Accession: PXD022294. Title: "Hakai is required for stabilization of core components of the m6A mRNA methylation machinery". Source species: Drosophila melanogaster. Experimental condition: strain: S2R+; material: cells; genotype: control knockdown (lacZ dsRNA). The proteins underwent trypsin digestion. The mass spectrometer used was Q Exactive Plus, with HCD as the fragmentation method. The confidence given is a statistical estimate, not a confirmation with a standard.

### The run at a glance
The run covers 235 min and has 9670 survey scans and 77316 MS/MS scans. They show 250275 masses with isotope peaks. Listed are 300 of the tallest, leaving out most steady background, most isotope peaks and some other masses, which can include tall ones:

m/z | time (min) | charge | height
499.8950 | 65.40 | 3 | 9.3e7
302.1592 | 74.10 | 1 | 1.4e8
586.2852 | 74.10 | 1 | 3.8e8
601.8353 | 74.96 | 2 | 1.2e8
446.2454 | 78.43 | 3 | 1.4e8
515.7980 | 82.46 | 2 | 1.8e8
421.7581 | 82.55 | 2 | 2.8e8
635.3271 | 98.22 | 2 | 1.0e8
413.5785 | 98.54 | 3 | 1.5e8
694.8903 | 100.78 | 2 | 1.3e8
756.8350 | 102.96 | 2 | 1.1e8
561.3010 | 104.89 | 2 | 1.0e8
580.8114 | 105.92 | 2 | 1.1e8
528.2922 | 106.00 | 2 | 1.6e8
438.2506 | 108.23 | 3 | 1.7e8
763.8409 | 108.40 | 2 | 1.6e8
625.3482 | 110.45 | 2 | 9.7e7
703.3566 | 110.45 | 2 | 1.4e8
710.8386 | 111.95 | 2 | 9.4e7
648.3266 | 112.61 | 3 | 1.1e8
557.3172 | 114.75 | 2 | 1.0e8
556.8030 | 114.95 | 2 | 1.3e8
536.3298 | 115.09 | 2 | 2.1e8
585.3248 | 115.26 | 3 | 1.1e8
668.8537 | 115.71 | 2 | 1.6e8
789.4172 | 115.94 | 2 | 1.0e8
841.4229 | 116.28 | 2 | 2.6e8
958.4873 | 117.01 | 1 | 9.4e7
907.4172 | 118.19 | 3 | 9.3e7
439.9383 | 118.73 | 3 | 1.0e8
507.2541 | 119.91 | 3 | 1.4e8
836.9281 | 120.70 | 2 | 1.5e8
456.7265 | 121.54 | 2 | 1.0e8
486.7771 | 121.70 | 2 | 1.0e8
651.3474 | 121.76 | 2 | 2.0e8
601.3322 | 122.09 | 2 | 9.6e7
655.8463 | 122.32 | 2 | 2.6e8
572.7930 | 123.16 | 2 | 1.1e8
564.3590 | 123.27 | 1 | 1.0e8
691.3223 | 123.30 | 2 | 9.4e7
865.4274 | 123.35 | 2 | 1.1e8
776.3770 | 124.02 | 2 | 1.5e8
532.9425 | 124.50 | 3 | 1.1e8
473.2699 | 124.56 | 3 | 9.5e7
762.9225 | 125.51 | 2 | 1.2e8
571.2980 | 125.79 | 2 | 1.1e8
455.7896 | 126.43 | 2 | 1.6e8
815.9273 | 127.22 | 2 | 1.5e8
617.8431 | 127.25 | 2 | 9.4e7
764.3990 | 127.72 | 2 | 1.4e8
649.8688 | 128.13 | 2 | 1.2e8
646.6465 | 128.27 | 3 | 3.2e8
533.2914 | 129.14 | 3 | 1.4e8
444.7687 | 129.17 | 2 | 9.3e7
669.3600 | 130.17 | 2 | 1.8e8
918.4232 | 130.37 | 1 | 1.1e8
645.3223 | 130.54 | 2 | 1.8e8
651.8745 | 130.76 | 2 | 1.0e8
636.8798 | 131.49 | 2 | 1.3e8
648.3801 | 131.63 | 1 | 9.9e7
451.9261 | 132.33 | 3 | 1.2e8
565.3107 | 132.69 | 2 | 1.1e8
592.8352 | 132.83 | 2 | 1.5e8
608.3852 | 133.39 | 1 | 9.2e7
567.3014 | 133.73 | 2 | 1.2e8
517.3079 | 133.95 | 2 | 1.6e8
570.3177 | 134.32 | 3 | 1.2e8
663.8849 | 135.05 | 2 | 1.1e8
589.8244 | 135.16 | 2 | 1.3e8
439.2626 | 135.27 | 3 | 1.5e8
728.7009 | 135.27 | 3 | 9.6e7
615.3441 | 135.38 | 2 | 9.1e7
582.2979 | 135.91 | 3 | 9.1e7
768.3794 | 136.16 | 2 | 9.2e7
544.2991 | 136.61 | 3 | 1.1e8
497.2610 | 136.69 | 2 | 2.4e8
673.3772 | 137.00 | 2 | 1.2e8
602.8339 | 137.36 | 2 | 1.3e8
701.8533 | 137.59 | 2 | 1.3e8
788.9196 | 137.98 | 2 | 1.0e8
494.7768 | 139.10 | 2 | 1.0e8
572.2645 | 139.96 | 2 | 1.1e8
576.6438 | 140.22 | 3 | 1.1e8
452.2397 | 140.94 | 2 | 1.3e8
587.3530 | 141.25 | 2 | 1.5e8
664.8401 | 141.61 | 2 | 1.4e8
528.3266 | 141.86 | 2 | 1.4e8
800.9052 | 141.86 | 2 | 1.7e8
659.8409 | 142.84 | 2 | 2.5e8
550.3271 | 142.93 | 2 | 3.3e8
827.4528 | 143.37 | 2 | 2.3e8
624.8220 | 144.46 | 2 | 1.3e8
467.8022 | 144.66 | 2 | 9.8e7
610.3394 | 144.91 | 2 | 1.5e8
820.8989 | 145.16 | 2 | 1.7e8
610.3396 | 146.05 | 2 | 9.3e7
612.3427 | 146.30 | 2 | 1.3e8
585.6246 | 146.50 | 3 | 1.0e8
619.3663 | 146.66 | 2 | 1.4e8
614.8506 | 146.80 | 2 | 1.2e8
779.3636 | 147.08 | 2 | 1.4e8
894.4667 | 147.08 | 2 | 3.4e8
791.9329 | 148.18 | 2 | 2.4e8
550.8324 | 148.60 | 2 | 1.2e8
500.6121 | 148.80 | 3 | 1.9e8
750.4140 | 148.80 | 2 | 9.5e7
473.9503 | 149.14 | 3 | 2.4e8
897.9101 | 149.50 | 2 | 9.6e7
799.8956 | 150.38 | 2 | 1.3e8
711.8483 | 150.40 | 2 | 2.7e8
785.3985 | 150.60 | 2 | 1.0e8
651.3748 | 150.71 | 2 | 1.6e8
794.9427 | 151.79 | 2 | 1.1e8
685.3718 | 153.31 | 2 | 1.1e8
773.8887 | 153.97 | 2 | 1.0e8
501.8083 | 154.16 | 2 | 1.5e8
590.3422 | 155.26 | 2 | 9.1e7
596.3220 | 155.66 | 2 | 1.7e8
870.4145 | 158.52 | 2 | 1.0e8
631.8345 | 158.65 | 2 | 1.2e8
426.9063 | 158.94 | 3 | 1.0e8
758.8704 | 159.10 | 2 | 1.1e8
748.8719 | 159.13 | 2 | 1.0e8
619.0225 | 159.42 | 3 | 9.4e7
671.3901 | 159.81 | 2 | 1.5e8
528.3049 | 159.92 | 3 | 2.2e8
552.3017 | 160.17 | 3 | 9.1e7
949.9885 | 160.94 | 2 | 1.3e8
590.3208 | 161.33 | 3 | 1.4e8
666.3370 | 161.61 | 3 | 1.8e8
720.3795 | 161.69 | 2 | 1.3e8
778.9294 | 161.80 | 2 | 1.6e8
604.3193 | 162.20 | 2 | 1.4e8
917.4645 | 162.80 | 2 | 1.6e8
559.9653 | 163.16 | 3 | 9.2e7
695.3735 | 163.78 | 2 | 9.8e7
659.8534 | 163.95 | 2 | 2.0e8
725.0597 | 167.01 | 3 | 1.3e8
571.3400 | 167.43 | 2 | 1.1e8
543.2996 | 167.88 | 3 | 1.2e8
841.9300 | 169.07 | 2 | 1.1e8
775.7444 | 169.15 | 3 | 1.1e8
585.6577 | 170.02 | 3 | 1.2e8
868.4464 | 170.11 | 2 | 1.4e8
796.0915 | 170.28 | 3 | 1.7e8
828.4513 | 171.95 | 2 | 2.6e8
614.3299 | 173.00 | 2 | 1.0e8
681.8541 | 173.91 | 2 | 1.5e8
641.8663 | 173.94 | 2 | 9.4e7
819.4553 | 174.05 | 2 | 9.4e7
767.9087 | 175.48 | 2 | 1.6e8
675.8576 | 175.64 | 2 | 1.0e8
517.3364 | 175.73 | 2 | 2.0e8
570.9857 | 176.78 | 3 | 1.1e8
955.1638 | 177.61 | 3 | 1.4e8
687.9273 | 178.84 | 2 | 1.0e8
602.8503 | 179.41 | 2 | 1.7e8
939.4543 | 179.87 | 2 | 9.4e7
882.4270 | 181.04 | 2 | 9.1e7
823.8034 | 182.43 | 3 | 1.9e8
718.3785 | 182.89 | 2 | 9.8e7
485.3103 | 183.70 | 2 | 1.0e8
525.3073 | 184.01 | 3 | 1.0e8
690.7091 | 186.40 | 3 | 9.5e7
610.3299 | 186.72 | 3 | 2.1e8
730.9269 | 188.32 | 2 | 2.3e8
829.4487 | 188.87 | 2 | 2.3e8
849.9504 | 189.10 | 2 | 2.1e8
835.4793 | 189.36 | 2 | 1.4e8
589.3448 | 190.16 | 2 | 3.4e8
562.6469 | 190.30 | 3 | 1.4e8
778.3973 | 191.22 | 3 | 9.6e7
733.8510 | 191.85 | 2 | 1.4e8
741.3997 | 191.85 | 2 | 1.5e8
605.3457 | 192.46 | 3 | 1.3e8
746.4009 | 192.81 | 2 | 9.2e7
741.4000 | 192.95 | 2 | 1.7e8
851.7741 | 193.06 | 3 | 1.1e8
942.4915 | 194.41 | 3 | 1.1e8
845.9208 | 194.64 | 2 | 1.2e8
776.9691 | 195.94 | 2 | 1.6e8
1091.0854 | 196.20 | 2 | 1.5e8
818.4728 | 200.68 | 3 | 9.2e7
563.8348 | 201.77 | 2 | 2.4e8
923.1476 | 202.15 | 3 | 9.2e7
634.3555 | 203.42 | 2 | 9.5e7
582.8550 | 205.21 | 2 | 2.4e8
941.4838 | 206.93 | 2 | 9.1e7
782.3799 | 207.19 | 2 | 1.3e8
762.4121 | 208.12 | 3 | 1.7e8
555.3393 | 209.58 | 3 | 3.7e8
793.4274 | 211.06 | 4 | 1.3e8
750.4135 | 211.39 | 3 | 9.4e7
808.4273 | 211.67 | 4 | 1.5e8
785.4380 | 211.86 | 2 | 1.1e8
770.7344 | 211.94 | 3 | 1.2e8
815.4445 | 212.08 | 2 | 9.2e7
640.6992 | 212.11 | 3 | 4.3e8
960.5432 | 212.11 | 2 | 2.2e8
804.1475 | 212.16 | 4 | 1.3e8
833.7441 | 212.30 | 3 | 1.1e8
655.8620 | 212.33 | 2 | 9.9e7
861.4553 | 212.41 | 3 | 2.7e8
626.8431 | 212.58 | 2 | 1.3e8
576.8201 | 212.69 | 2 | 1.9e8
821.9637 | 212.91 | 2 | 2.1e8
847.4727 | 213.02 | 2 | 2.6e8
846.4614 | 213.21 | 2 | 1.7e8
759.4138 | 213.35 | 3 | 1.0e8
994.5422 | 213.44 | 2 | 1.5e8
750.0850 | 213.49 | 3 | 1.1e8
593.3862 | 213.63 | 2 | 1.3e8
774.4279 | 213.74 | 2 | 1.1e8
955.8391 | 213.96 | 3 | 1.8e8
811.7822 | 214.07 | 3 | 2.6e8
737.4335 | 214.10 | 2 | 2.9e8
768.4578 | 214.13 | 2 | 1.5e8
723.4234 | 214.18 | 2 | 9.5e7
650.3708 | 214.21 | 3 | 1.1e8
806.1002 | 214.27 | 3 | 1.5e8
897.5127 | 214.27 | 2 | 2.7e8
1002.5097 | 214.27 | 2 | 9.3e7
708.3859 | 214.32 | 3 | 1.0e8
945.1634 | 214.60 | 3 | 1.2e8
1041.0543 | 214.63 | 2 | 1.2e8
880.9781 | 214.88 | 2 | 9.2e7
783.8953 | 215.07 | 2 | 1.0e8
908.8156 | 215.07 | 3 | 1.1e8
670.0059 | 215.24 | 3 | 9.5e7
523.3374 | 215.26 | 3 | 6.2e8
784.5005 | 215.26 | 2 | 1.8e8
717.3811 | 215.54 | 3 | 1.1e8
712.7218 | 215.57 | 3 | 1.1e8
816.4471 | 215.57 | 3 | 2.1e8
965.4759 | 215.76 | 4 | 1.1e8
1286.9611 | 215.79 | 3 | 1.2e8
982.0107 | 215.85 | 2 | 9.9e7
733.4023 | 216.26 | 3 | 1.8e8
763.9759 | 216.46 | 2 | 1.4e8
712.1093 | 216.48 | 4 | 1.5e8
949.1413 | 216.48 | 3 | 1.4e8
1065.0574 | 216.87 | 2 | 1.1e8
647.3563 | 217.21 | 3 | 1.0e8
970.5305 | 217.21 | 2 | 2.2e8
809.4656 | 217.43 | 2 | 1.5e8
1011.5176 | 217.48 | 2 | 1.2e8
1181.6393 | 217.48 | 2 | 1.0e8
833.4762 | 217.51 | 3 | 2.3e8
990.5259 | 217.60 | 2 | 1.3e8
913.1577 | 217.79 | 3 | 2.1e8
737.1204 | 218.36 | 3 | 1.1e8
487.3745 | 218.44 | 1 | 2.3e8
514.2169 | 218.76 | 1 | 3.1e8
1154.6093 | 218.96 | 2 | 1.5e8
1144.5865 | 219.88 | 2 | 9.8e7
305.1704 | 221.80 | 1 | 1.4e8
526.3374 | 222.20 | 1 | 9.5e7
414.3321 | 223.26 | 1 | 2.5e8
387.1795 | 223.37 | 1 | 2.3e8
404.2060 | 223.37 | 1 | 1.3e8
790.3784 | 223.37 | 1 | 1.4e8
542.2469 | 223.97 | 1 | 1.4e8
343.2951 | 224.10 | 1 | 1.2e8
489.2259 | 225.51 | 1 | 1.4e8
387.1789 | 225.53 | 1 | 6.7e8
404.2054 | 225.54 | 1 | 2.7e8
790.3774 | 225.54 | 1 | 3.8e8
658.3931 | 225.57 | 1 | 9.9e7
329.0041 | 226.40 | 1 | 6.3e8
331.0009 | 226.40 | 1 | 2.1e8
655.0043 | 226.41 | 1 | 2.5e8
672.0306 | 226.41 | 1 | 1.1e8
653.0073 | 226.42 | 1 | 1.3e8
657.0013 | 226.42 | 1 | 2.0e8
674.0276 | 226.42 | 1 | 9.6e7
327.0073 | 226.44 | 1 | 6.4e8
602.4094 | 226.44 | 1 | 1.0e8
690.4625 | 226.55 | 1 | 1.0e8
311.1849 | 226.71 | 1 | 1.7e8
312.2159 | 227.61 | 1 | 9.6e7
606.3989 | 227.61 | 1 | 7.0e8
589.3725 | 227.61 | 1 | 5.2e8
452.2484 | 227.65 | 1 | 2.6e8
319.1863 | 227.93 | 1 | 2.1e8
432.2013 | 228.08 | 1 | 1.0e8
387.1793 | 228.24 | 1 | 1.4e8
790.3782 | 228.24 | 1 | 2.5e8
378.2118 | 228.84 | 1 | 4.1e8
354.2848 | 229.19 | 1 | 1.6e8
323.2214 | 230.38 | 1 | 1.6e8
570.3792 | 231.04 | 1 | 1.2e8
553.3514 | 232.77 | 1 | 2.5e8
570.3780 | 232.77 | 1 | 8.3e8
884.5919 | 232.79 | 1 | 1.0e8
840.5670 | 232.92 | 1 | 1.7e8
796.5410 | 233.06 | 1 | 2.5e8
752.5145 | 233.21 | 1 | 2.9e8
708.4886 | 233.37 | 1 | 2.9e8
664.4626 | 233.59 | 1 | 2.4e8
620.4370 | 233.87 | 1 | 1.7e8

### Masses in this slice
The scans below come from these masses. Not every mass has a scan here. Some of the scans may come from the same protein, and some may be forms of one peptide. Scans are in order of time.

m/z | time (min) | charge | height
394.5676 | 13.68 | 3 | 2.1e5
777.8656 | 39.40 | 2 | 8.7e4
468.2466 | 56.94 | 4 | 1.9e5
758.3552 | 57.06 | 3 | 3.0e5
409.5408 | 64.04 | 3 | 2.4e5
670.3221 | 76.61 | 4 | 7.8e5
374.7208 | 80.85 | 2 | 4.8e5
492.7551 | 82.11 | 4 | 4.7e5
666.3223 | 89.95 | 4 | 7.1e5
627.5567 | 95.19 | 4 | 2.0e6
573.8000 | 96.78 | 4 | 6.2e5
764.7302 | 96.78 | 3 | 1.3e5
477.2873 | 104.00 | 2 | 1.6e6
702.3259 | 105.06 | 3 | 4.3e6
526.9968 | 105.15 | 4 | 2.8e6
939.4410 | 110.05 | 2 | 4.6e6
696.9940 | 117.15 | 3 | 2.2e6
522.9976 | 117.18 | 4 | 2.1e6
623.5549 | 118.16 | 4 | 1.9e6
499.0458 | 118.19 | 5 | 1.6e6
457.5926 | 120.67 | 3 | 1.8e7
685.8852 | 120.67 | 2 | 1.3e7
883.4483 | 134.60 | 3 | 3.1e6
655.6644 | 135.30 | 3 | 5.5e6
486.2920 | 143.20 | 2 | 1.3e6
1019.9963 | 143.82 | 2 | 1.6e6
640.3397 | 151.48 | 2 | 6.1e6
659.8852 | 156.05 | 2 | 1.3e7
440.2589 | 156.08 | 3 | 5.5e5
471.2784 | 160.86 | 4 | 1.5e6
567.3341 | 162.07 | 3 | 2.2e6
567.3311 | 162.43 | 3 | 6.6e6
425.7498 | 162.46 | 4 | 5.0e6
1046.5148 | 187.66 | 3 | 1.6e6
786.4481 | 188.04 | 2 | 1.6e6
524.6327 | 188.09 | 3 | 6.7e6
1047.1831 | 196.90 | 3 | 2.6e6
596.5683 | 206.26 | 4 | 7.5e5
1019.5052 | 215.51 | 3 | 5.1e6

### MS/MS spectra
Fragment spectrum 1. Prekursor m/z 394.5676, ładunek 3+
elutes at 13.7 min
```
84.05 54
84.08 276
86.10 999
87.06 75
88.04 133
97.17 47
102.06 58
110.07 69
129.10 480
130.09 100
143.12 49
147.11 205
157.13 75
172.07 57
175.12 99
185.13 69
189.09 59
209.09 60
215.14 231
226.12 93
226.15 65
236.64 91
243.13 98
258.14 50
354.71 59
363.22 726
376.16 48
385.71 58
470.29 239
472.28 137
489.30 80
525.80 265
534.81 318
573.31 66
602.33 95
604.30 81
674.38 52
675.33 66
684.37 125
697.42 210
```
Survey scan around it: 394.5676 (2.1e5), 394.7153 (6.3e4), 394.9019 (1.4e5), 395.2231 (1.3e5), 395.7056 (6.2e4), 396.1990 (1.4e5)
Top candidate: LENKPKPVEK
Conf.: confident
Lower-ranked matches: none in contention
Ion assignments: immonium E-H2O 84.05; immonium K-NH3 84.08; immonium L/I 86.10; immonium N 87.06; immonium E 102.06; y1-H2O 129.10; y1-NH3 130.09; y1 147.11; a2 215.14; internal-KP 226.15; y4++ 236.64; b2 243.13; y2-H2O 258.14; y8++ 470.29; y4 472.28; y9-H2O++ 525.80; y9++ 534.81; y6 697.42

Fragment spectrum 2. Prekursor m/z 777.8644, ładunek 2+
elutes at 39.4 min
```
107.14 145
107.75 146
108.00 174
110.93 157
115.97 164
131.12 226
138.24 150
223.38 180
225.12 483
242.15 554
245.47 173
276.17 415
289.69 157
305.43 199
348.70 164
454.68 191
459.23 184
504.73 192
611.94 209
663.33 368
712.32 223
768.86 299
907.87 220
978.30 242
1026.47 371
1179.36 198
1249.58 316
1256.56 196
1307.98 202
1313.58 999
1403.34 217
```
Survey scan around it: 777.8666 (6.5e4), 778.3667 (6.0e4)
Top candidate: IQGTETQM(ox)M(ox)QVTR
Conf.: fairly confident
Lower-ranked matches: none in contention
Ion assignments: b2-NH3 225.12; b2 242.15; y2 276.17; y8-H2O++ 504.73; y12-H2O++ 712.32; parent-H2O++ 768.86; y8 1026.47; y11-CH4SO 1249.58; y10 1256.56; y11 1313.58

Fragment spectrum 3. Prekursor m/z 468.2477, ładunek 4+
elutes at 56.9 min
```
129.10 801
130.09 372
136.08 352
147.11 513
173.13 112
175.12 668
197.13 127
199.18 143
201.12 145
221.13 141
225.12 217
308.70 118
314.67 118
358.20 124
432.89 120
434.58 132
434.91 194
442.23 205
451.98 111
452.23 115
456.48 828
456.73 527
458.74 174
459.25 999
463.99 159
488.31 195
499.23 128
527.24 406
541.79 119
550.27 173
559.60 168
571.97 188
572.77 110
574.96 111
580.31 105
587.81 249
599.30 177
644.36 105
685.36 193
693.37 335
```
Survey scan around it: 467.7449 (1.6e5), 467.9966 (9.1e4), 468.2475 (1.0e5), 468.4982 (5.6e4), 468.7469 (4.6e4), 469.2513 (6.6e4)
Top candidate: unknown

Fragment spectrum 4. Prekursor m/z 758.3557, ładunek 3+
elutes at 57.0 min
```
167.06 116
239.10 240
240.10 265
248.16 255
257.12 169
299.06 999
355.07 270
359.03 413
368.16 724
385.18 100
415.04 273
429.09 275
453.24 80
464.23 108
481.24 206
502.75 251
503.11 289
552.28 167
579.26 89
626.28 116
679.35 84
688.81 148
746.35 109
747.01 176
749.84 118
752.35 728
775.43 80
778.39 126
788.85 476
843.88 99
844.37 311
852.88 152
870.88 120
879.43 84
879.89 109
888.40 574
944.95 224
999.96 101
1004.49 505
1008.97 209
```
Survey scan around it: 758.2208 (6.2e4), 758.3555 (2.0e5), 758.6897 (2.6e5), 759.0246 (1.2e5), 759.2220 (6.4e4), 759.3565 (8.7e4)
Top candidate: QQQLAQAEENEPEAKDSETK
Conf.: confident
Lower-ranked matches: none in contention
Ion assignments: b2-NH3 240.10; y2 248.16; b2 257.12; b3-NH3 368.16; b3 385.18; y4 464.23; b4-NH3 481.24; y9++ 502.75; b5-NH3 552.28; y5 579.26; b6-H2O 679.35; y12++ 688.81; parent-H2O+++ 752.35; y7 778.39; y14++ 788.85; y15-H2O++ 843.88; y15-NH3++ 844.37; y15++ 852.88; b8-H2O 879.43; y16-NH3++ 879.89; y16++ 888.40; y17++ 944.95; y18-H2O++ 999.96; y9 1004.49; y18++ 1008.97

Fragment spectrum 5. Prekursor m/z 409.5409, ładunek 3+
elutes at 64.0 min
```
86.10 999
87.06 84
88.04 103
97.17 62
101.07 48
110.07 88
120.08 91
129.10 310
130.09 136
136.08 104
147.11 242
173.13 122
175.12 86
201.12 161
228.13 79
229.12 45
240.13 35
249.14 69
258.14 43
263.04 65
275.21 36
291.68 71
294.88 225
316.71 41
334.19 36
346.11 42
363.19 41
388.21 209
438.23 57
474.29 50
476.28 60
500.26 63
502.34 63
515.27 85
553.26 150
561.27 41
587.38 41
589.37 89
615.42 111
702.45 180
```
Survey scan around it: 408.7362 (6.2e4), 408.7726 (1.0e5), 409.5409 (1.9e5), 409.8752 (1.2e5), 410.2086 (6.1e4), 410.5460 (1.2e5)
Top candidate: M(ox)GKIDIDYQK
Conf.: fairly confident
Lower-ranked matches: none in contention
Ion assignments: immonium L/I 86.10; immonium D 88.04; immonium Q 101.07; y1-H2O 129.10; y1-NH3 130.09; immonium Y 136.08; y1 147.11; y2-NH3 258.14; parent-CH4SO+++ 388.21; y3 438.23; y4 553.26; b5 561.27

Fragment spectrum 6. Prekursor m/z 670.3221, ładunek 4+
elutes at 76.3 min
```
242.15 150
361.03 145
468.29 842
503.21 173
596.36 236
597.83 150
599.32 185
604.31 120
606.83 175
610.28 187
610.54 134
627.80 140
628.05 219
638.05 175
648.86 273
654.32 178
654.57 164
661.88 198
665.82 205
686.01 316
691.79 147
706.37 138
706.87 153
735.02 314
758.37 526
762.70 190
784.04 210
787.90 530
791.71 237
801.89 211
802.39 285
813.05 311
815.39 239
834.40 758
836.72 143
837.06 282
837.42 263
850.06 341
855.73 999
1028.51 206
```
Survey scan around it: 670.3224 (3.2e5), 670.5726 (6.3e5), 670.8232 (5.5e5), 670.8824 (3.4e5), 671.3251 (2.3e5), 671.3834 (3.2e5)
Top candidate: IGASM(ox)M(ox)GSTHVYDVSGSGANKQPPVR
Conf.: confident
Lower-ranked matches: none in contention
Ion assignments: b3 242.15; y4 468.29; b10++ 503.21; y5 596.36; y12++ 599.32; y17+++ 604.31; y24++++ 627.80; y24++++ 13C 628.05; y13++ 648.86; parent-CH4SO++++ 654.32; parent-CH4SO++++ 13C 654.57; parent-H2O++++ 665.82; y20+++ 686.01; b13++ 691.79; y14++ 706.37; y14++ 13C 706.87; y21+++ 735.02; y22+++ 784.04; y15++ 787.90; y23+++ 813.05; y24+++ 836.72; y24+++ 13C 837.06; y25+++ 855.73; y20++ 1028.51

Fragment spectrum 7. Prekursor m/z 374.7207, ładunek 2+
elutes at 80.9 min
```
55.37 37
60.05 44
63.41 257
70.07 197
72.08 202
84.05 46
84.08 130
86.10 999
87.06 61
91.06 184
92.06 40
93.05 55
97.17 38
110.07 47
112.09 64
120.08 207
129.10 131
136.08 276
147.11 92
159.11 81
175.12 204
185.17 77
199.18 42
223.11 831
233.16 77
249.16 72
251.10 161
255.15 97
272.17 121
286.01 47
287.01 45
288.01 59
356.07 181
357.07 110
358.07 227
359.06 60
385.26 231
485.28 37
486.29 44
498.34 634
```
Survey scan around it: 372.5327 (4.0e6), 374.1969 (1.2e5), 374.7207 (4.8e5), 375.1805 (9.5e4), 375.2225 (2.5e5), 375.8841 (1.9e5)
Top candidate: unknown

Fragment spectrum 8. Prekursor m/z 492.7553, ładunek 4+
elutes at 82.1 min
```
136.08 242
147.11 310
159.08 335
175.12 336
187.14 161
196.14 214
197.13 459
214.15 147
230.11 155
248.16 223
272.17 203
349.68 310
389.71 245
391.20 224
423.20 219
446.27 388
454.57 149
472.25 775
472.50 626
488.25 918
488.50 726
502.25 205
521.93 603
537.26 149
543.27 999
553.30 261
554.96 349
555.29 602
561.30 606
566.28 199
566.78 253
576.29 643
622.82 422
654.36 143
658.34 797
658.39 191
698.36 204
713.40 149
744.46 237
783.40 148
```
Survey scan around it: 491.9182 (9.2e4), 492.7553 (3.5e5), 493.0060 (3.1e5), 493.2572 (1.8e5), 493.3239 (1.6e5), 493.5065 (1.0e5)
Top candidate: QLVSRPDVVEM(ox)HDVTAR
Conf.: confident
Lower-ranked matches: none in contention
Ion assignments: y1 175.12; a2 214.15; y6++ 349.68; b7-H2O++ 389.71; y7-CH4SO++ 391.20; y7++ 423.20; y4 446.27; parent-H2O++++ 488.25; parent-NH3++++ 488.50; y9++ 537.26; y14+++ 543.27; b10-H2O++ 553.30; y5 561.30; y15+++ 576.29; y6 698.36

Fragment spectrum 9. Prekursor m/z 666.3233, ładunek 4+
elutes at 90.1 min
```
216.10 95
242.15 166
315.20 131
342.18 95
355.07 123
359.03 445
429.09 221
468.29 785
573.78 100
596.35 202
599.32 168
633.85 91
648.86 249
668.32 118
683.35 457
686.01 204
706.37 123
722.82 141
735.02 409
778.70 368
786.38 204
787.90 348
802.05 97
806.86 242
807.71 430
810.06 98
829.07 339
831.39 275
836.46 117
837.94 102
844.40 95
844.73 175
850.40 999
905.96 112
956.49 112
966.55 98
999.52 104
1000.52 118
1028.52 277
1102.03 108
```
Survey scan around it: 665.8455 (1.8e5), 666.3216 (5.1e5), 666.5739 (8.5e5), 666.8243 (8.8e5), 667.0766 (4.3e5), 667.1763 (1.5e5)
Relative to scan 6, the neutral mass is about 16.00 Da lighter. The peaks in common include that scan's y5, y12++, y13++, y14++, y15++, y20++, y20+++ and y21+++. Moved by the same mass, divided by the ion's charge: that scan's y22+++ to 778.70, y23+++ to 807.71, y24+++ to 831.39, y25+++ to 850.40.
Top candidate: IGASMM(ox)GSTHVYDVSGSGANKQPPVR
Conf.: leaning
Lower-ranked matches: IGASM(ox)MGSTHVYDVSGSGANKQPPVR (doubtful)
The fragments leave the site open.
Ion assignments for the first candidate: internal-GAS 216.10; b3 242.15; y4 468.29; y5 596.35; y12++ 599.32; y13++ 648.86; y20+++ 686.01; y14++ 706.37; y21+++ 735.02; y22+++ 778.70; y15++ 787.90; y23+++ 807.71; y24+++ 831.39; y25+++ 850.40; y17++ 905.96; y18++ 956.49; y9 966.55; y20++ 1028.52; y21++ 1102.03

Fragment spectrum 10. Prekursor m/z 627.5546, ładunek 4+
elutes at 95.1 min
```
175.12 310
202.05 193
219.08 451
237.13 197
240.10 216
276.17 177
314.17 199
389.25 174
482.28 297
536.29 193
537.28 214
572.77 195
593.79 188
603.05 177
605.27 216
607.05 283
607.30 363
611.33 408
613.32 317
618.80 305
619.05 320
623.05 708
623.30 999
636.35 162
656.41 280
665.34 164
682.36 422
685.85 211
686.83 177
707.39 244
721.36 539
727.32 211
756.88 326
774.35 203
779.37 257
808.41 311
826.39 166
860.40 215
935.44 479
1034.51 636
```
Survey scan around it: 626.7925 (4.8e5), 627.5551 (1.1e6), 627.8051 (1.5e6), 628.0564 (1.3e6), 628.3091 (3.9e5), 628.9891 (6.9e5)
Top candidate: EQQNHLQKEDLSDM(ox)LAEHVAR
Conf.: fairly confident
Lower-ranked matches: none in contention
Ion assignments: y1 175.12; b2-H2O 240.10; internal-LAE 314.17; y4 482.28; y10++ 572.77; y5 611.33; parent-H2O++++ 623.05; parent-NH3++++ 623.30; y6-NH3 665.34; y6 682.36; y12++ 686.83; b13-H2O++ 774.35; b7-H2O 860.40

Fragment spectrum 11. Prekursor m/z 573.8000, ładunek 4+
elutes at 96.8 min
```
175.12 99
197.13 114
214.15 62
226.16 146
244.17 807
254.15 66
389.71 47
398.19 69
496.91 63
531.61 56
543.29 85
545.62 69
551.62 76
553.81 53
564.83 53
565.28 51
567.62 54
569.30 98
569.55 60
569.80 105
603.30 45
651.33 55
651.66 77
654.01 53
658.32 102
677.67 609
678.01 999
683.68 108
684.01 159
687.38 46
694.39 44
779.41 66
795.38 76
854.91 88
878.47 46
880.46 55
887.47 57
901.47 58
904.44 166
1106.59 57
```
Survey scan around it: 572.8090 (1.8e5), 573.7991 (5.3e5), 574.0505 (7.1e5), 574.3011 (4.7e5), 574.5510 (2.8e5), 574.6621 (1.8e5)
Top candidate: QLVSRPDVVEMHDVTARDPK
Conf.: fairly confident
Lower-ranked matches: none in contention
Ion assignments: a2 214.15; y2-H2O 226.16; y2 244.17; b7-H2O++ 389.71; parent-H2O++++ 569.30; parent-NH3++++ 569.55; parent-NH3++++ 13C 569.80; y17+++ 651.33; y17+++ 13C 651.66; b18+++ 683.68; b18+++ 13C 684.01; y6 687.38; b7-NH3 779.41; b8-NH3 878.47; y8 901.47; b10-NH3 1106.59

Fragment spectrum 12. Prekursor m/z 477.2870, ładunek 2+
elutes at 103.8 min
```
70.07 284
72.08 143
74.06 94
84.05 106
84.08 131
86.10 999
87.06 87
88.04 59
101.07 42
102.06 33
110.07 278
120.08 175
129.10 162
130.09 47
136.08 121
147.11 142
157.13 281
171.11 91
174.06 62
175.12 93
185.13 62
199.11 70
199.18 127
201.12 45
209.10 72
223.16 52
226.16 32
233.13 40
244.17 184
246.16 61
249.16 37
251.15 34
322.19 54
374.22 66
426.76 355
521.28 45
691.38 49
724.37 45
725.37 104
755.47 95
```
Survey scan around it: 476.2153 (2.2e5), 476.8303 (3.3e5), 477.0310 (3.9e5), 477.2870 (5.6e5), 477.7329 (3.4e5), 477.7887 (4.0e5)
Top candidate: TPGELVLPK
Conf.: confident
Lower-ranked matches: none in contention
Ion assignments: immonium P 70.07; immonium V 72.08; a1 74.06; immonium E-H2O 84.05; immonium K-NH3 84.08; immonium L/I 86.10; immonium E 102.06; y1-H2O 129.10; y1-NH3 130.09; y1 147.11; a2 171.11; b2 199.11; y2-H2O 226.16; y2 244.17; y8++ 426.76; y7 755.47

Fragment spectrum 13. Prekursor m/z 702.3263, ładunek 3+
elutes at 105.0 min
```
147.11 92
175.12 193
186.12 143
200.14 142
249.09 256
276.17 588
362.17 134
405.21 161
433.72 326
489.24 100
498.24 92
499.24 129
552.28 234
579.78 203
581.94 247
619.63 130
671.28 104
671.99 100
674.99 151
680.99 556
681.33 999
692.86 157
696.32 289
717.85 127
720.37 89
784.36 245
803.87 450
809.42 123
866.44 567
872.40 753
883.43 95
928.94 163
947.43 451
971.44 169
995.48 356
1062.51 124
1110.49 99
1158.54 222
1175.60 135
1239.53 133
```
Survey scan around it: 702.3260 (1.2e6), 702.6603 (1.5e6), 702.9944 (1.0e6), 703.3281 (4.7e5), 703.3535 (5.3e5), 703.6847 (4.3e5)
Top candidate: M(ox)TIHGDLYYEGKEFETR
Conf.: confident
Lower-ranked matches: none in contention
Ion assignments: y1 175.12; internal-GK 186.12; b2 249.09; y2 276.17; b3 362.17; y3 405.21; y7++ 433.72; y8-H2O++ 489.24; y8++ 498.24; b4 499.24; y4 552.28; y9++ 579.78; y14+++ 581.94; y15+++ 619.63; b6 671.28; parent-CH4SO+++ 680.99; y5 681.33; parent-H2O+++ 696.32; y11++ 717.85; b7-CH4SO 720.37; b7 784.36; y13++ 803.87; y6 809.42; y7 866.44; y14++ 872.40; b8-CH4SO 883.43; y15++ 928.94; b8 947.43; y8 995.48; b9 1110.49; y9 1158.54; b10 1239.53

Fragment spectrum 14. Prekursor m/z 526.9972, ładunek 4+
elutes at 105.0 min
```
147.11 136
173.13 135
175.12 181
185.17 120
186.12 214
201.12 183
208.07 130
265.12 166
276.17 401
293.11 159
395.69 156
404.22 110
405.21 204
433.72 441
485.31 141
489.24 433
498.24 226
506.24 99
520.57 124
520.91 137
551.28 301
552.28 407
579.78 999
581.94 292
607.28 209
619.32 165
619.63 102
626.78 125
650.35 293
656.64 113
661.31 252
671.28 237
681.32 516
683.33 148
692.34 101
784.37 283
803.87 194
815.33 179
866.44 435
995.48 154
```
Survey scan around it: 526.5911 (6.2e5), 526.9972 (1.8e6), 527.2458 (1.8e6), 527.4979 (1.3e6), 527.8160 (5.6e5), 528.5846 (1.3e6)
The same neutral mass as scan 13, in a different charge state and at about the same time. Shared peaks include scan 13's y7, y7++, y8, y8++, y9++, y13++, y14+++ and y15+++.
Top candidate: M(ox)TIHGDLYYEGKEFETR
Conf.: confident
Lower-ranked matches: none in contention
Ion assignments: y1 175.12; internal-GK 186.12; internal-YE-CO 265.12; y2 276.17; internal-YE 293.11; y3 405.21; y7++ 433.72; y8-H2O++ 489.24; y8++ 498.24; y4 552.28; y9++ 579.78; y14+++ 581.94; b6-CH4SO 607.28; y15+++ 619.63; y10++ 661.31; b6 671.28; y5 681.32; b7 784.37; y13++ 803.87; y7 866.44; y8 995.48

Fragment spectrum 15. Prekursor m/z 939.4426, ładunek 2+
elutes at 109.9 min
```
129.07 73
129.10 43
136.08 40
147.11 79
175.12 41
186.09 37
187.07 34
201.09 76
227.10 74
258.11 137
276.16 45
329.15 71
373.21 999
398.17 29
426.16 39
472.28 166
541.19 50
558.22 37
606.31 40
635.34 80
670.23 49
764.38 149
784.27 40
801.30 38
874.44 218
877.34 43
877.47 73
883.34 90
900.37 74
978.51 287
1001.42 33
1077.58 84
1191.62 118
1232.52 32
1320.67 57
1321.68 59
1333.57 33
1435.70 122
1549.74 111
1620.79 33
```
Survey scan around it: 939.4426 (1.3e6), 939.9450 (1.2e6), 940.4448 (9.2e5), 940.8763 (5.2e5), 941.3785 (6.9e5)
Top candidate: AGEANDENVTIEYVPEK
Conf.: confident
Lower-ranked matches: none in contention
Ion assignments: b2 129.07; y1-H2O 129.10; immonium Y 136.08; y1 147.11; internal-AN 186.09; internal-GE 187.07; internal-EA 201.09; internal-PE 227.10; b3 258.11; y2 276.16; b4 329.15; y3 373.21; b5-NH3 426.16; y4 472.28; b6-NH3 541.19; b6 558.22; y5 635.34; b7-NH3 670.23; y6 764.38; b8-NH3 784.27; b8 801.30; y7 877.47; b9-NH3 883.34; b9 900.37; y8 978.51; b10 1001.42; y9 1077.58; y10 1191.62; y11 1320.67; y11 13C 1321.68; y12 1435.70; y13 1549.74; y14 1620.79

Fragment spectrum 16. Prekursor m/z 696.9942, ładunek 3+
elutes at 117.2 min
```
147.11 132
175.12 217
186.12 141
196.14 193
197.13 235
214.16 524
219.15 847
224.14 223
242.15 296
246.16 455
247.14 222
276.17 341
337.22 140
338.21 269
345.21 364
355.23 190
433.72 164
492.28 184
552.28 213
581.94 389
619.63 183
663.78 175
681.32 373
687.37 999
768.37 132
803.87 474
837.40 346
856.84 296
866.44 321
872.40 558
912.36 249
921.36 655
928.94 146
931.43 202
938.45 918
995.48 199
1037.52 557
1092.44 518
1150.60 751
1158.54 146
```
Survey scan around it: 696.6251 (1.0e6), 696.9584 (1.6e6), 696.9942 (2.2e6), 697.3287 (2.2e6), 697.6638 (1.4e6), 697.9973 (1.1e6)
Relative to scan 13, the neutral mass is about 16.00 Da lighter. Shared peaks include scan 13's y7++, y8, y9, y13++, y14++, y14+++, y15++ and y15+++. Moved by the same mass: scan 13's b7 to 768.37, b8 to 931.43.
Top candidate: MTIHGDLYYEGKEFETR
Conf.: confident
Lower-ranked matches: none in contention
Ion assignments: y1 175.12; y2 276.17; y7++ 433.72; y4 552.28; y14+++ 581.94; y15+++ 619.63; y5 681.32; b7 768.37; y13++ 803.87; y7 866.44; y14++ 872.40; y15++ 928.94; b8 931.43; y8 995.48; y9 1158.54
Probable co-eluting peptide: QIIVTSEEFPTK [z=2] - y1 147.11; b2 242.15; y3 345.21; b3 355.23; y4 492.28; y7 837.40; y8 938.45; y9 1037.52; y10 1150.60

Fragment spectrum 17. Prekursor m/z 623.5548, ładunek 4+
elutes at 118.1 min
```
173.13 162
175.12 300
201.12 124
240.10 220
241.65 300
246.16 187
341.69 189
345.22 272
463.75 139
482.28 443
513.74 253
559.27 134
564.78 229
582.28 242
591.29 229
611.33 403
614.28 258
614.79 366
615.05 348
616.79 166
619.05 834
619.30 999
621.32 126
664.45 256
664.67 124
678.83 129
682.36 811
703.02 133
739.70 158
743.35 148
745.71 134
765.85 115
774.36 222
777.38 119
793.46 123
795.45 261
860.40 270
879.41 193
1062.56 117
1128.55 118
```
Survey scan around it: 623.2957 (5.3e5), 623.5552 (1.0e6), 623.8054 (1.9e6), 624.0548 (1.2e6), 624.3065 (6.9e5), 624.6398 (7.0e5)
Compared with scan 10, the neutral mass is about 16.00 Da lighter. Shared peaks include that scan's y1, y4, y5 and y6. Moved by the same mass, divided by the ion's charge: scan 10's y10++ to 564.78, y12++ to 678.83.
Top candidate: EQQNHLQKEDLSDMLAEHVAR
Conf.: confident
Lower-ranked matches: none in contention
Ion assignments: internal-LS-CO 173.13; y1 175.12; internal-LS 201.12; b2-H2O 240.10; y4++ 241.65; y2 246.16; y6++ 341.69; y3 345.22; y8++ 463.75; y4 482.28; b9-H2O++ 559.27; y10++ 564.78; y20++++ 591.29; y5 611.33; b10-H2O++ 616.79; parent-H2O++++ 619.05; parent-NH3++++ 619.30; y11++ 621.32; y17+++ 664.67; y12++ 678.83; y6 682.36; y13++ 743.35; b13-H2O++ 774.36; y7 795.45; b7-H2O 860.40; y10 1128.55

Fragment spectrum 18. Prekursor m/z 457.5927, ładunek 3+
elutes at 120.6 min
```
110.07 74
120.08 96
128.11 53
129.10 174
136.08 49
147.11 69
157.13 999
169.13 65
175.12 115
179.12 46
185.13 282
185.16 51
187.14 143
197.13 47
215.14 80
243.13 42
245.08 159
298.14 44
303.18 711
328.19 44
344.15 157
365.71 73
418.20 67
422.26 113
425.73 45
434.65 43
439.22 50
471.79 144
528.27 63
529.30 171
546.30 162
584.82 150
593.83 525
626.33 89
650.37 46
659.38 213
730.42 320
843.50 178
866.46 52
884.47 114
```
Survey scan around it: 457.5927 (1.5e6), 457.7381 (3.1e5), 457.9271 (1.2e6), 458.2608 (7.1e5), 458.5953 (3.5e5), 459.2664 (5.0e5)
Top candidate: ALEDVLALKDQR
Conf.: confident
Lower-ranked matches: none in contention
Ion assignments: a2 157.13; y1 175.12; b2 185.13; internal-LE-CO 215.14; internal-LE 243.13; internal-ED 245.08; y2 303.18; internal-DVL 328.19; internal-EDV 344.15; y6++ 365.71; y3 418.20; y7++ 422.26; y8++ 471.79; b5 528.27; y9++ 529.30; y4 546.30; y10-H2O++ 584.82; y10++ 593.83; y11++ 650.37; y5 659.38; y6 730.42; y7 843.50

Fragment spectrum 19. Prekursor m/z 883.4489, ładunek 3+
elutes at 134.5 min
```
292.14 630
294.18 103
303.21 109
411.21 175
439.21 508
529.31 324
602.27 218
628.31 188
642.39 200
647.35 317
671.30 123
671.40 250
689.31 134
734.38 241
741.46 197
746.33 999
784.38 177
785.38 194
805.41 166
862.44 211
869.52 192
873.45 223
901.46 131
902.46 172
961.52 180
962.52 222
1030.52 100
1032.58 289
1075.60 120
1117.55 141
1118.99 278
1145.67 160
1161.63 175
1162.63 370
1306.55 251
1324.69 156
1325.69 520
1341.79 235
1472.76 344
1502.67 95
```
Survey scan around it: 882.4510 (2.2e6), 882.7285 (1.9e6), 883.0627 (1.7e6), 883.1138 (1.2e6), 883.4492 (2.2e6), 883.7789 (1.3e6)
Top candidate: KIEAEM(ox)EDNETPVLYQVLPEKR picked at isotope +1
Conf.: fairly confident
Lower-ranked matches: none in contention
Ion assignments: y2 303.21; y4 529.31; y5 642.39; y11++ 671.40; y6 741.46; y7 869.52; y8 1032.58; y9 1145.67; b11 1306.55; y11 1341.79; b13 1502.67

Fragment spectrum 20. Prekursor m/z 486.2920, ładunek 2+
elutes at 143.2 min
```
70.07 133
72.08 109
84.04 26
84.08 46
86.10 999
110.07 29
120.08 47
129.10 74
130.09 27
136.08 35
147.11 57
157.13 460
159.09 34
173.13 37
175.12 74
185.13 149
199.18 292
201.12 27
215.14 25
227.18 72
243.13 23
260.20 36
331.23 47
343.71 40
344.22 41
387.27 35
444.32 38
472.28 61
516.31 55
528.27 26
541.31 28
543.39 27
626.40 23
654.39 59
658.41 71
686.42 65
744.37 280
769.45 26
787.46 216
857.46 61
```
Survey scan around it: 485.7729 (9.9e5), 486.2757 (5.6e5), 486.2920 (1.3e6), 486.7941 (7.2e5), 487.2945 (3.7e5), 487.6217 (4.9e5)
Compared with scan 18, the neutral mass is about 399.19 Da lighter. Shared peaks include that scan's b2 and b5. Shifted by that mass: scan 18's y4 to 147.11 (y1 here), y5 to 260.20 (y2 here), y6 to 331.23 (y3 here), y7 to 444.32 (y4 here).
Top candidate: ALEDVLALK
Conf.: confident
Lower-ranked matches: none in contention
Ion assignments: immonium V 72.08; immonium E-H2O 84.04; immonium K-NH3 84.08; immonium L/I 86.10; y1-H2O 129.10; y1-NH3 130.09; y1 147.11; a2 157.13; b2 185.13; internal-LE-CO 215.14; internal-LE 243.13; y2 260.20; y3 331.23; y4 444.32; b5 528.27; y5 543.39; y6 658.41; y7-H2O 769.45; y7 787.46
Probable co-eluting peptide: RVPTSLIPTTLVR [z=3] - y1 175.12; y3 387.27; b5 541.31; b6 654.39; y6 686.42

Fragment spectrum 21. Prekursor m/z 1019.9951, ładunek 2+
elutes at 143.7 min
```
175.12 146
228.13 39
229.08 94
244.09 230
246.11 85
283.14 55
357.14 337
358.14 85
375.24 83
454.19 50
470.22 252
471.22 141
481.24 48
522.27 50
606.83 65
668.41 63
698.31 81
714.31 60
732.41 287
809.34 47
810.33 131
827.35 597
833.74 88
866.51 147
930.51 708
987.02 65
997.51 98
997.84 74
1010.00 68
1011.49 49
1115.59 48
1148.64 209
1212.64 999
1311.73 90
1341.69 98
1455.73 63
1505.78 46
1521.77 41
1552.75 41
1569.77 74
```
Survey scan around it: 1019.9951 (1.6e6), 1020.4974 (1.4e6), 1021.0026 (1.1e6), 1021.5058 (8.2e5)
Top candidate: (ac)-ADQLNNEPGQPTPLM(ox)SIR
Conf.: confident
Lower-ranked matches: none in contention
Ion assignments: y1 175.12; internal-LN 228.13; b2 229.08; internal-DQ 244.09; internal-PGQ 283.14; b3 357.14; internal-NNE 358.14; y3 375.24; b4 470.22; internal-DQLN 471.22; internal-PGQPT 481.24; y4 522.27; y11++ 606.83; y6-CH4SO 668.41; b6 698.31; y6 732.41; b7-H2O 809.34; b7-NH3 810.33; b7 827.35; y8-CH4SO 866.51; y8 930.51; parent-NH3++ 1011.49; y10 1115.59; y11-CH4SO 1148.64; y11 1212.64; y12 1341.69; y13 1455.73; y14-CH4SO 1505.78; y14-NH3 1552.75; y14 1569.77

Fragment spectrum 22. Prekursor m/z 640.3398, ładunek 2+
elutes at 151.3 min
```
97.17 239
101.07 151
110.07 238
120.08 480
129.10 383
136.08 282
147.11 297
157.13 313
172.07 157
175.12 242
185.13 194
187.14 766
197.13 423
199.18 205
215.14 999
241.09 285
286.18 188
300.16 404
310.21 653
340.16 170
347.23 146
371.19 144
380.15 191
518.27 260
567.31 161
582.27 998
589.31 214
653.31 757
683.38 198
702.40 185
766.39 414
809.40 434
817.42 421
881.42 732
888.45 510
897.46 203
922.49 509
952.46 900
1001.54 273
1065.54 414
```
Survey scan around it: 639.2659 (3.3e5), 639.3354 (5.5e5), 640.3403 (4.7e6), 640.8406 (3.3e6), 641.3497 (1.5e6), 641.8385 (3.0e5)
Top candidate: ITIADLAPM(ox)YR
Conf.: confident
Lower-ranked matches: none in contention
Ion assignments: immonium Y 136.08; internal-IA-CO 157.13; y1 175.12; internal-IA 185.13; a2 187.14; b2-H2O 197.13; b2 215.14; internal-TIA 286.18; internal-IAD 300.16; b3-H2O 310.21; internal-ADLA 371.19; y4-CH4SO 518.27; y4 582.27; y5-CH4SO 589.31; y5 653.31; y6-CH4SO 702.40; y6 766.39; y7-CH4SO 817.42; y7 881.42; y8-CH4SO 888.45; y8 952.46; y9-CH4SO 1001.54; y9 1065.54

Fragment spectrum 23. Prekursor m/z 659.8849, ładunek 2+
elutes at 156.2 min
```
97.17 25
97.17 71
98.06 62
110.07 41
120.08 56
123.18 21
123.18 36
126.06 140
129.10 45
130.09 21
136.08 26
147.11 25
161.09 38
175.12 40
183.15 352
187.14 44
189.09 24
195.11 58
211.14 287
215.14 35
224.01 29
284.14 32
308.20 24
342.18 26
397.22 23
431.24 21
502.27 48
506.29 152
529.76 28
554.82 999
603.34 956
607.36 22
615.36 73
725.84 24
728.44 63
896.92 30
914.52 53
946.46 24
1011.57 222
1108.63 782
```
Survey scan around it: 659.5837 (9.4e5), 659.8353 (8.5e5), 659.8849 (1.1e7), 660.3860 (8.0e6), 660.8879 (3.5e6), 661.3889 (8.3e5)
Top candidate: IPPPWLIAQQR
Conf.: confident
Lower-ranked matches: none in contention
Ion assignments: y1 175.12; a2 183.15; internal-PP 195.11; b2 211.14; internal-PW 284.14; b3 308.20; internal-PWL 397.22; y3 431.24; y4 502.27; y8++ 506.29; y9++ 554.82; y10++ 603.34; internal-PPWLI 607.36; y5 615.36; y6 728.44; y7 914.52; y8 1011.57; y9 1108.63

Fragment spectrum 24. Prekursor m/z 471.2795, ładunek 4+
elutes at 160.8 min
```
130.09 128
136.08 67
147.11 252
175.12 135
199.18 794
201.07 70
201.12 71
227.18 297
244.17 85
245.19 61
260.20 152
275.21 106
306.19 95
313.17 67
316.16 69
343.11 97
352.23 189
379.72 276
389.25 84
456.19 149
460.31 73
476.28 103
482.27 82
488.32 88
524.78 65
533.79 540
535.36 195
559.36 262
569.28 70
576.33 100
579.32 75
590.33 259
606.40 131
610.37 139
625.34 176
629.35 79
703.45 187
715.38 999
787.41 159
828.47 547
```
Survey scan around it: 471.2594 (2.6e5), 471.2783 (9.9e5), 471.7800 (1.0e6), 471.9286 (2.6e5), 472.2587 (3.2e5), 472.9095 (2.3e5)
Top candidate: (+26)-RGIEKPPFDLPAFIKK
Conf.: leaning
Lower-ranked matches: none in contention
Ion assignments: y1-NH3 130.09; y1 147.11; y2 275.21; internal-PAF 316.16; y6++ 352.23; b8++ 476.28; b4 482.27; b9-H2O++ 524.78; b9++ 533.79; y4 535.36; b10++ 590.33; y5 606.40; b5 610.37; y6 703.45

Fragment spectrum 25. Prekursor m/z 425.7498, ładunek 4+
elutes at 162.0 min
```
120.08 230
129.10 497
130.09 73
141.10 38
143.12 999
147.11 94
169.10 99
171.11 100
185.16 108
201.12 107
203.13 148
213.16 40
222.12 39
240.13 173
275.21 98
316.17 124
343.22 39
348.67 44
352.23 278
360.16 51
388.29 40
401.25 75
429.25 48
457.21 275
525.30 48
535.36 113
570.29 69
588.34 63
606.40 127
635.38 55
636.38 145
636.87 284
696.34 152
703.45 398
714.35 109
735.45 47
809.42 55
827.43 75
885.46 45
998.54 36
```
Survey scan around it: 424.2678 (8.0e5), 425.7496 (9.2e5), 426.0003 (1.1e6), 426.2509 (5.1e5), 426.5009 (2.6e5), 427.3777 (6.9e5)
Top candidate: GIEKPPFDLPAFIKK
Conf.: confident
Lower-ranked matches: none in contention
Ion assignments: immonium F 120.08; y1-H2O 129.10; y1-NH3 130.09; internal-PA-CO 141.10; a2 143.12; y1 147.11; internal-PA 169.10; b2 171.11; y2 275.21; internal-PAF 316.17; y6++ 352.23; internal-PFD 360.16; y3 388.29; internal-LPAF 429.25; internal-PPFD 457.21; b5 525.30; y4 535.36; internal-PPFDL 570.29; y10++ 588.34; y5 606.40; y11++ 636.87; y6 703.45

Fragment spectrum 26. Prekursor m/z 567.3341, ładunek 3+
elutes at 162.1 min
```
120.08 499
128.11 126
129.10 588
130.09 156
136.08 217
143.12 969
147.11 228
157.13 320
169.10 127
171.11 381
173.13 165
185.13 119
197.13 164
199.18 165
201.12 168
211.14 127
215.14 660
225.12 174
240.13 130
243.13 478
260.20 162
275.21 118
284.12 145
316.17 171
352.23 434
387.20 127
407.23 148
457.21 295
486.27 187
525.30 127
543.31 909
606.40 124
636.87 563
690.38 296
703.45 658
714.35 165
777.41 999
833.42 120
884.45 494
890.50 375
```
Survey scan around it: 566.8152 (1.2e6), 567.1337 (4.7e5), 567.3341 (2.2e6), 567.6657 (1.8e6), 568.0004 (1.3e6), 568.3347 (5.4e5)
The same neutral mass as scan 25, in a different charge state and at about the same time. The peaks in common include that scan's b2, b5, y1, y2, y5, y6, y6++ and y11++.
Top candidate: GIEKPPFDLPAFIKK
Conf.: fairly confident
Lower-ranked matches: none in contention
Ion assignments: immonium F 120.08; y1-H2O 129.10; y1-NH3 130.09; a2 143.12; y1 147.11; b2 171.11; y2 275.21; internal-PAF 316.17; y6++ 352.23; internal-PPFD 457.21; b5 525.30; y5 606.40; y11++ 636.87; y6 703.45; b8 884.45

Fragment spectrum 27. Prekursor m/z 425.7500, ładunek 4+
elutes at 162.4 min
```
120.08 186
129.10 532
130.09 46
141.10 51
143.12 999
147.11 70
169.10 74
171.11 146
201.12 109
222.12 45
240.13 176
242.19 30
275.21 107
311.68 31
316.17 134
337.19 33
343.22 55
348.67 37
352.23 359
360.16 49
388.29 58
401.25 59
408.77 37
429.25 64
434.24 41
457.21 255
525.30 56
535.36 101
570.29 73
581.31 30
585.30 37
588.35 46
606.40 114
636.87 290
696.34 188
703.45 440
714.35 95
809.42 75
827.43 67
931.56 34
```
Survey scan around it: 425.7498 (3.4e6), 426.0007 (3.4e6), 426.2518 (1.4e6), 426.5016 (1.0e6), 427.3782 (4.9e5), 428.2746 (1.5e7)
The same precursor as scan 25 and at about the same time. The peaks in common include scan 25's y2, y3, y4, y5, y6, y6++, y10++ and y11++.
Top candidate: GIEKPPFDLPAFIKK
Conf.: confident
Lower-ranked matches: none in contention
Ion assignments: immonium F 120.08; y1-H2O 129.10; y1-NH3 130.09; internal-PA-CO 141.10; a2 143.12; y1 147.11; internal-PA 169.10; b2 171.11; internal-IK 242.19; y2 275.21; b6++ 311.68; internal-PAF 316.17; y6++ 352.23; internal-PFD 360.16; y3 388.29; y7++ 408.77; internal-LPAF 429.25; internal-PPFD 457.21; b5 525.30; y4 535.36; internal-PPFDL 570.29; y10++ 588.35; y5 606.40; y11++ 636.87; y6 703.45; y8 931.56

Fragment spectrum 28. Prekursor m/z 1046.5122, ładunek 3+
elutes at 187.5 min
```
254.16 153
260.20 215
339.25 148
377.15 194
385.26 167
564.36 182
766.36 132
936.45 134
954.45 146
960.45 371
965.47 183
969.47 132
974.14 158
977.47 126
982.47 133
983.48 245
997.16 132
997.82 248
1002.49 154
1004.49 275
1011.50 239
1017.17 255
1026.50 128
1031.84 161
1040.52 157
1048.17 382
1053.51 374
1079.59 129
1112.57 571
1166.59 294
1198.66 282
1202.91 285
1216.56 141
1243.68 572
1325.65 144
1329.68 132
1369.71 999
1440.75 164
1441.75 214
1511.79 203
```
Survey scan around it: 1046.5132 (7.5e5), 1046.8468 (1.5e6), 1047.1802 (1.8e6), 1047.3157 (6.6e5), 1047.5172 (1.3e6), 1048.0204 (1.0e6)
Top candidate: TVDTATTDM(ox)NDELKTLDSQLNILEANQK
Conf.: tentative
Lower-ranked matches: none in contention
Ion assignments: parent-H2O+++ 1040.52; y23++ 1325.65

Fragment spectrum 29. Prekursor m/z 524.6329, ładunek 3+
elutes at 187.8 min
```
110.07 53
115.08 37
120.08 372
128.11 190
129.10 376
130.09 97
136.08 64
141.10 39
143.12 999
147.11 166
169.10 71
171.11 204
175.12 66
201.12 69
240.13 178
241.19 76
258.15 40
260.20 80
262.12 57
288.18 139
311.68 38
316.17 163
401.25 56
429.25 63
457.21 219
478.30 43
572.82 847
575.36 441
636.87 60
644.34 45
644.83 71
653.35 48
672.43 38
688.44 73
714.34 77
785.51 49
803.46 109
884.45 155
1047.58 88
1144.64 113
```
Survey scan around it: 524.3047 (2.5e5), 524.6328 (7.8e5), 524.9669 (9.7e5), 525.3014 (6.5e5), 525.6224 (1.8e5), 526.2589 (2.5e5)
Relative to scan 25, the neutral mass is about 128.09 Da lighter. The peaks in common include scan 25's b2 and y1. Moved by the same mass, divided by the ion's charge: scan 25's y3 to 260.20 (y2 here), y5 to 478.30 (y4 here), y6 to 575.36 (y5 here), y6++ to 288.18 (y5++ here), y11++ to 572.82 (y10++ here).
Top candidate: GIEKPPFDLPAFIK
Conf.: confident
Lower-ranked matches: none in contention
Ion assignments: immonium F 120.08; y1-H2O 129.10; y1-NH3 130.09; internal-PA-CO 141.10; a2 143.12; y1 147.11; internal-PA 169.10; b2 171.11; internal-EK-H2O 240.13; internal-EK 258.15; y2 260.20; y5++ 288.18; b6++ 311.68; internal-PAF 316.17; internal-LPAF 429.25; internal-PPFD 457.21; y4 478.30; y10++ 572.82; y5 575.36; y11++ 636.87; y6 688.44; y7 803.46; b8 884.45; y9 1047.58; y10 1144.64

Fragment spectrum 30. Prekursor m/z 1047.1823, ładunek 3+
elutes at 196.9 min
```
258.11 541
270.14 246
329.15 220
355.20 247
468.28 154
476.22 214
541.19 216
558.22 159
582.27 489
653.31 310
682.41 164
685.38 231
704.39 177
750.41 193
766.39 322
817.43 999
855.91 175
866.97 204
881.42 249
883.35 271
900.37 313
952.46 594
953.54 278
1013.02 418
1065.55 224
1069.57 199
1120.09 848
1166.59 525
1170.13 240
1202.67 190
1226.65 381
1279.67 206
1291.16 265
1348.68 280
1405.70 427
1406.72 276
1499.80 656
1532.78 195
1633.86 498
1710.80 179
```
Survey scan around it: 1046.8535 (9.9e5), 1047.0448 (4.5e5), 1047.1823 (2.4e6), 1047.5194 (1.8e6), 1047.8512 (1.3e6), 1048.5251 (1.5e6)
Top candidate: AGEANDENVTIEYVPEKITIADLAPM(ox)YR picked at isotope +1
Conf.: confident
Lower-ranked matches: none in contention
Ion assignments: b3 258.11; b4 329.15; internal-PEK 355.20; internal-PEKI 468.28; b6-NH3 541.19; b6 558.22; y4 582.27; y5 653.31; internal-PEKITI 682.41; y12++ 704.39; y6 766.39; y14++ 817.43; y15++ 866.97; y7 881.42; b9-NH3 883.35; b9 900.37; y8 952.46; y17++ 1013.02; y9 1065.55; y18++ 1069.57; y19++ 1120.09; y10 1166.59; y21++ 1226.65; y11 1279.67; y22++ 1291.16; y23++ 1348.68; y24++ 1405.70; y14 1633.86

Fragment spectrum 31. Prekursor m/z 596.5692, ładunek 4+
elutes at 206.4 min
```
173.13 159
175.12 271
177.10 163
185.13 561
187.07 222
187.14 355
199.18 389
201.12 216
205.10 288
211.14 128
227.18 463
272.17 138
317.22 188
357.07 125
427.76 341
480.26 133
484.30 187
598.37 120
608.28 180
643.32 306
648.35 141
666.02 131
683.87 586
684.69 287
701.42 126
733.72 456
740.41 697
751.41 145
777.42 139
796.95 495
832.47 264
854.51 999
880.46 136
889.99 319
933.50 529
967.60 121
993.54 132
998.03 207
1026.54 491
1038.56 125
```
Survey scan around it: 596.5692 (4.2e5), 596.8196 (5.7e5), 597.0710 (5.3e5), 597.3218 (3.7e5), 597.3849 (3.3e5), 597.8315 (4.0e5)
Top candidate: AIFGESDALIAEKAEHALAEGLK
Conf.: confident
Lower-ranked matches: none in contention
Ion assignments: internal-FG-CO 177.10; b2 185.13; internal-GE 187.07; internal-LI-CO 199.18; internal-FG 205.10; internal-LI 227.18; y3 317.22; y12++ 648.35; y13++ 683.87; y20+++ 684.69; y7 701.42; y21+++ 733.72; y14++ 740.41; y15++ 796.95; y16++ 832.47; y17++ 889.99; y18++ 933.50; y19++ 998.03; y20++ 1026.54; y10 1038.56

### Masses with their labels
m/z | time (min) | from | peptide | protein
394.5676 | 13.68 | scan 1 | LENKPKPVEK | Sf3b2
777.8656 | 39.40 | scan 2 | IQGTETQM(ox)M(ox)QVTR | Marf
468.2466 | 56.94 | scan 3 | unknown | -
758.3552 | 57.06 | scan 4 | QQQLAQAEENEPEAKDSETK | Sf3b2
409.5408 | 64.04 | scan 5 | M(ox)GKIDIDYQK | Sf3b2
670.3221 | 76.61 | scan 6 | IGASM(ox)M(ox)GSTHVYDVSGSGANKQPPVR | Sf3b2
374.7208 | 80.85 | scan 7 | unknown | -
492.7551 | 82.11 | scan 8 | QLVSRPDVVEM(ox)HDVTAR | Sf3b2
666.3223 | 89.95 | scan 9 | IGASMM(ox)GSTHVYDVSGSGANKQPPVR (site uncertain) | Sf3b2
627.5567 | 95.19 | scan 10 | EQQNHLQKEDLSDM(ox)LAEHVAR | Sf3b2
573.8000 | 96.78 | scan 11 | QLVSRPDVVEMHDVTARDPK | Sf3b2
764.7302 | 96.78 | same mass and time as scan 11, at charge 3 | QLVSRPDVVEMHDVTARDPK | Sf3b2
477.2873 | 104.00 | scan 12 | TPGELVLPK | Sf3b2
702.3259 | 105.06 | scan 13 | M(ox)TIHGDLYYEGKEFETR | Sf3b2
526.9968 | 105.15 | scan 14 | M(ox)TIHGDLYYEGKEFETR | Sf3b2
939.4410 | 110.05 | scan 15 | AGEANDENVTIEYVPEK | Sf3b2
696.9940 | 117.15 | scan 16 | MTIHGDLYYEGKEFETR | Sf3b2
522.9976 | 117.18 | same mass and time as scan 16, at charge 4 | MTIHGDLYYEGKEFETR | Sf3b2
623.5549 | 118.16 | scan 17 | EQQNHLQKEDLSDMLAEHVAR | Sf3b2
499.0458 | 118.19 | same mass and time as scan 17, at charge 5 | EQQNHLQKEDLSDMLAEHVAR | Sf3b2
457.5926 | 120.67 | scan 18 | ALEDVLALKDQR | Sf3b2
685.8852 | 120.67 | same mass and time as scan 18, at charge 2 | ALEDVLALKDQR | Sf3b2
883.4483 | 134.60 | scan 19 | KIEAEM(ox)EDNETPVLYQVLPEKR picked at isotope +1 | Sf3b2
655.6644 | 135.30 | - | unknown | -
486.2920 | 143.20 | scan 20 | ALEDVLALK | Sf3b2
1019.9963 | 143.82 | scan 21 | (ac)-ADQLNNEPGQPTPLM(ox)SIR | Sf3b2
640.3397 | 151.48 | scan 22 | ITIADLAPM(ox)YR | Sf3b2
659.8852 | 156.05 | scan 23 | IPPPWLIAQQR | Sf3b2
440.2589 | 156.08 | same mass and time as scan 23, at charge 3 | IPPPWLIAQQR | Sf3b2
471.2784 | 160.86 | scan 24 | (+26)-RGIEKPPFDLPAFIKK (uncertain) | Sf3b2, if the peptide is right
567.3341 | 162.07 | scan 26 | GIEKPPFDLPAFIKK | Sf3b2
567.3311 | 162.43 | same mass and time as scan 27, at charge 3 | GIEKPPFDLPAFIKK | Sf3b2
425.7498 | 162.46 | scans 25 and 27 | GIEKPPFDLPAFIKK | Sf3b2
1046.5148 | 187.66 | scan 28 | TVDTATTDM(ox)NDELKTLDSQLNILEANQK (only a guess) | Marf, if the peptide is right
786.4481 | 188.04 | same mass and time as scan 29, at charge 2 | GIEKPPFDLPAFIK | Sf3b2
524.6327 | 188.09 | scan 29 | GIEKPPFDLPAFIK | Sf3b2
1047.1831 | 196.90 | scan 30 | AGEANDENVTIEYVPEKITIADLAPM(ox)YR picked at isotope +1 | Sf3b2
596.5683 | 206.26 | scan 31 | AIFGESDALIAEKAEHALAEGLK | Tpi
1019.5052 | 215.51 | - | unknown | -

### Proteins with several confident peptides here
- Scans 1, 4, 5, 6, 8, 9, 10, 11, 12, 13, 14, 15, 16, 17, 18, 19, 20, 21, 22, 23, 25, 26, 27, 29 and 30: 19 peptides of LD45152p (Sf3b2, Q9VQK7). These scans cover residues 2-19, 56-76, 153-172, 211-238, 249-258, 317-336, 366-380, 411-420, 434-450, 478-488, 620-641, 645-670 and 705-725 of its 749 residues. Scan 24 may belong here too.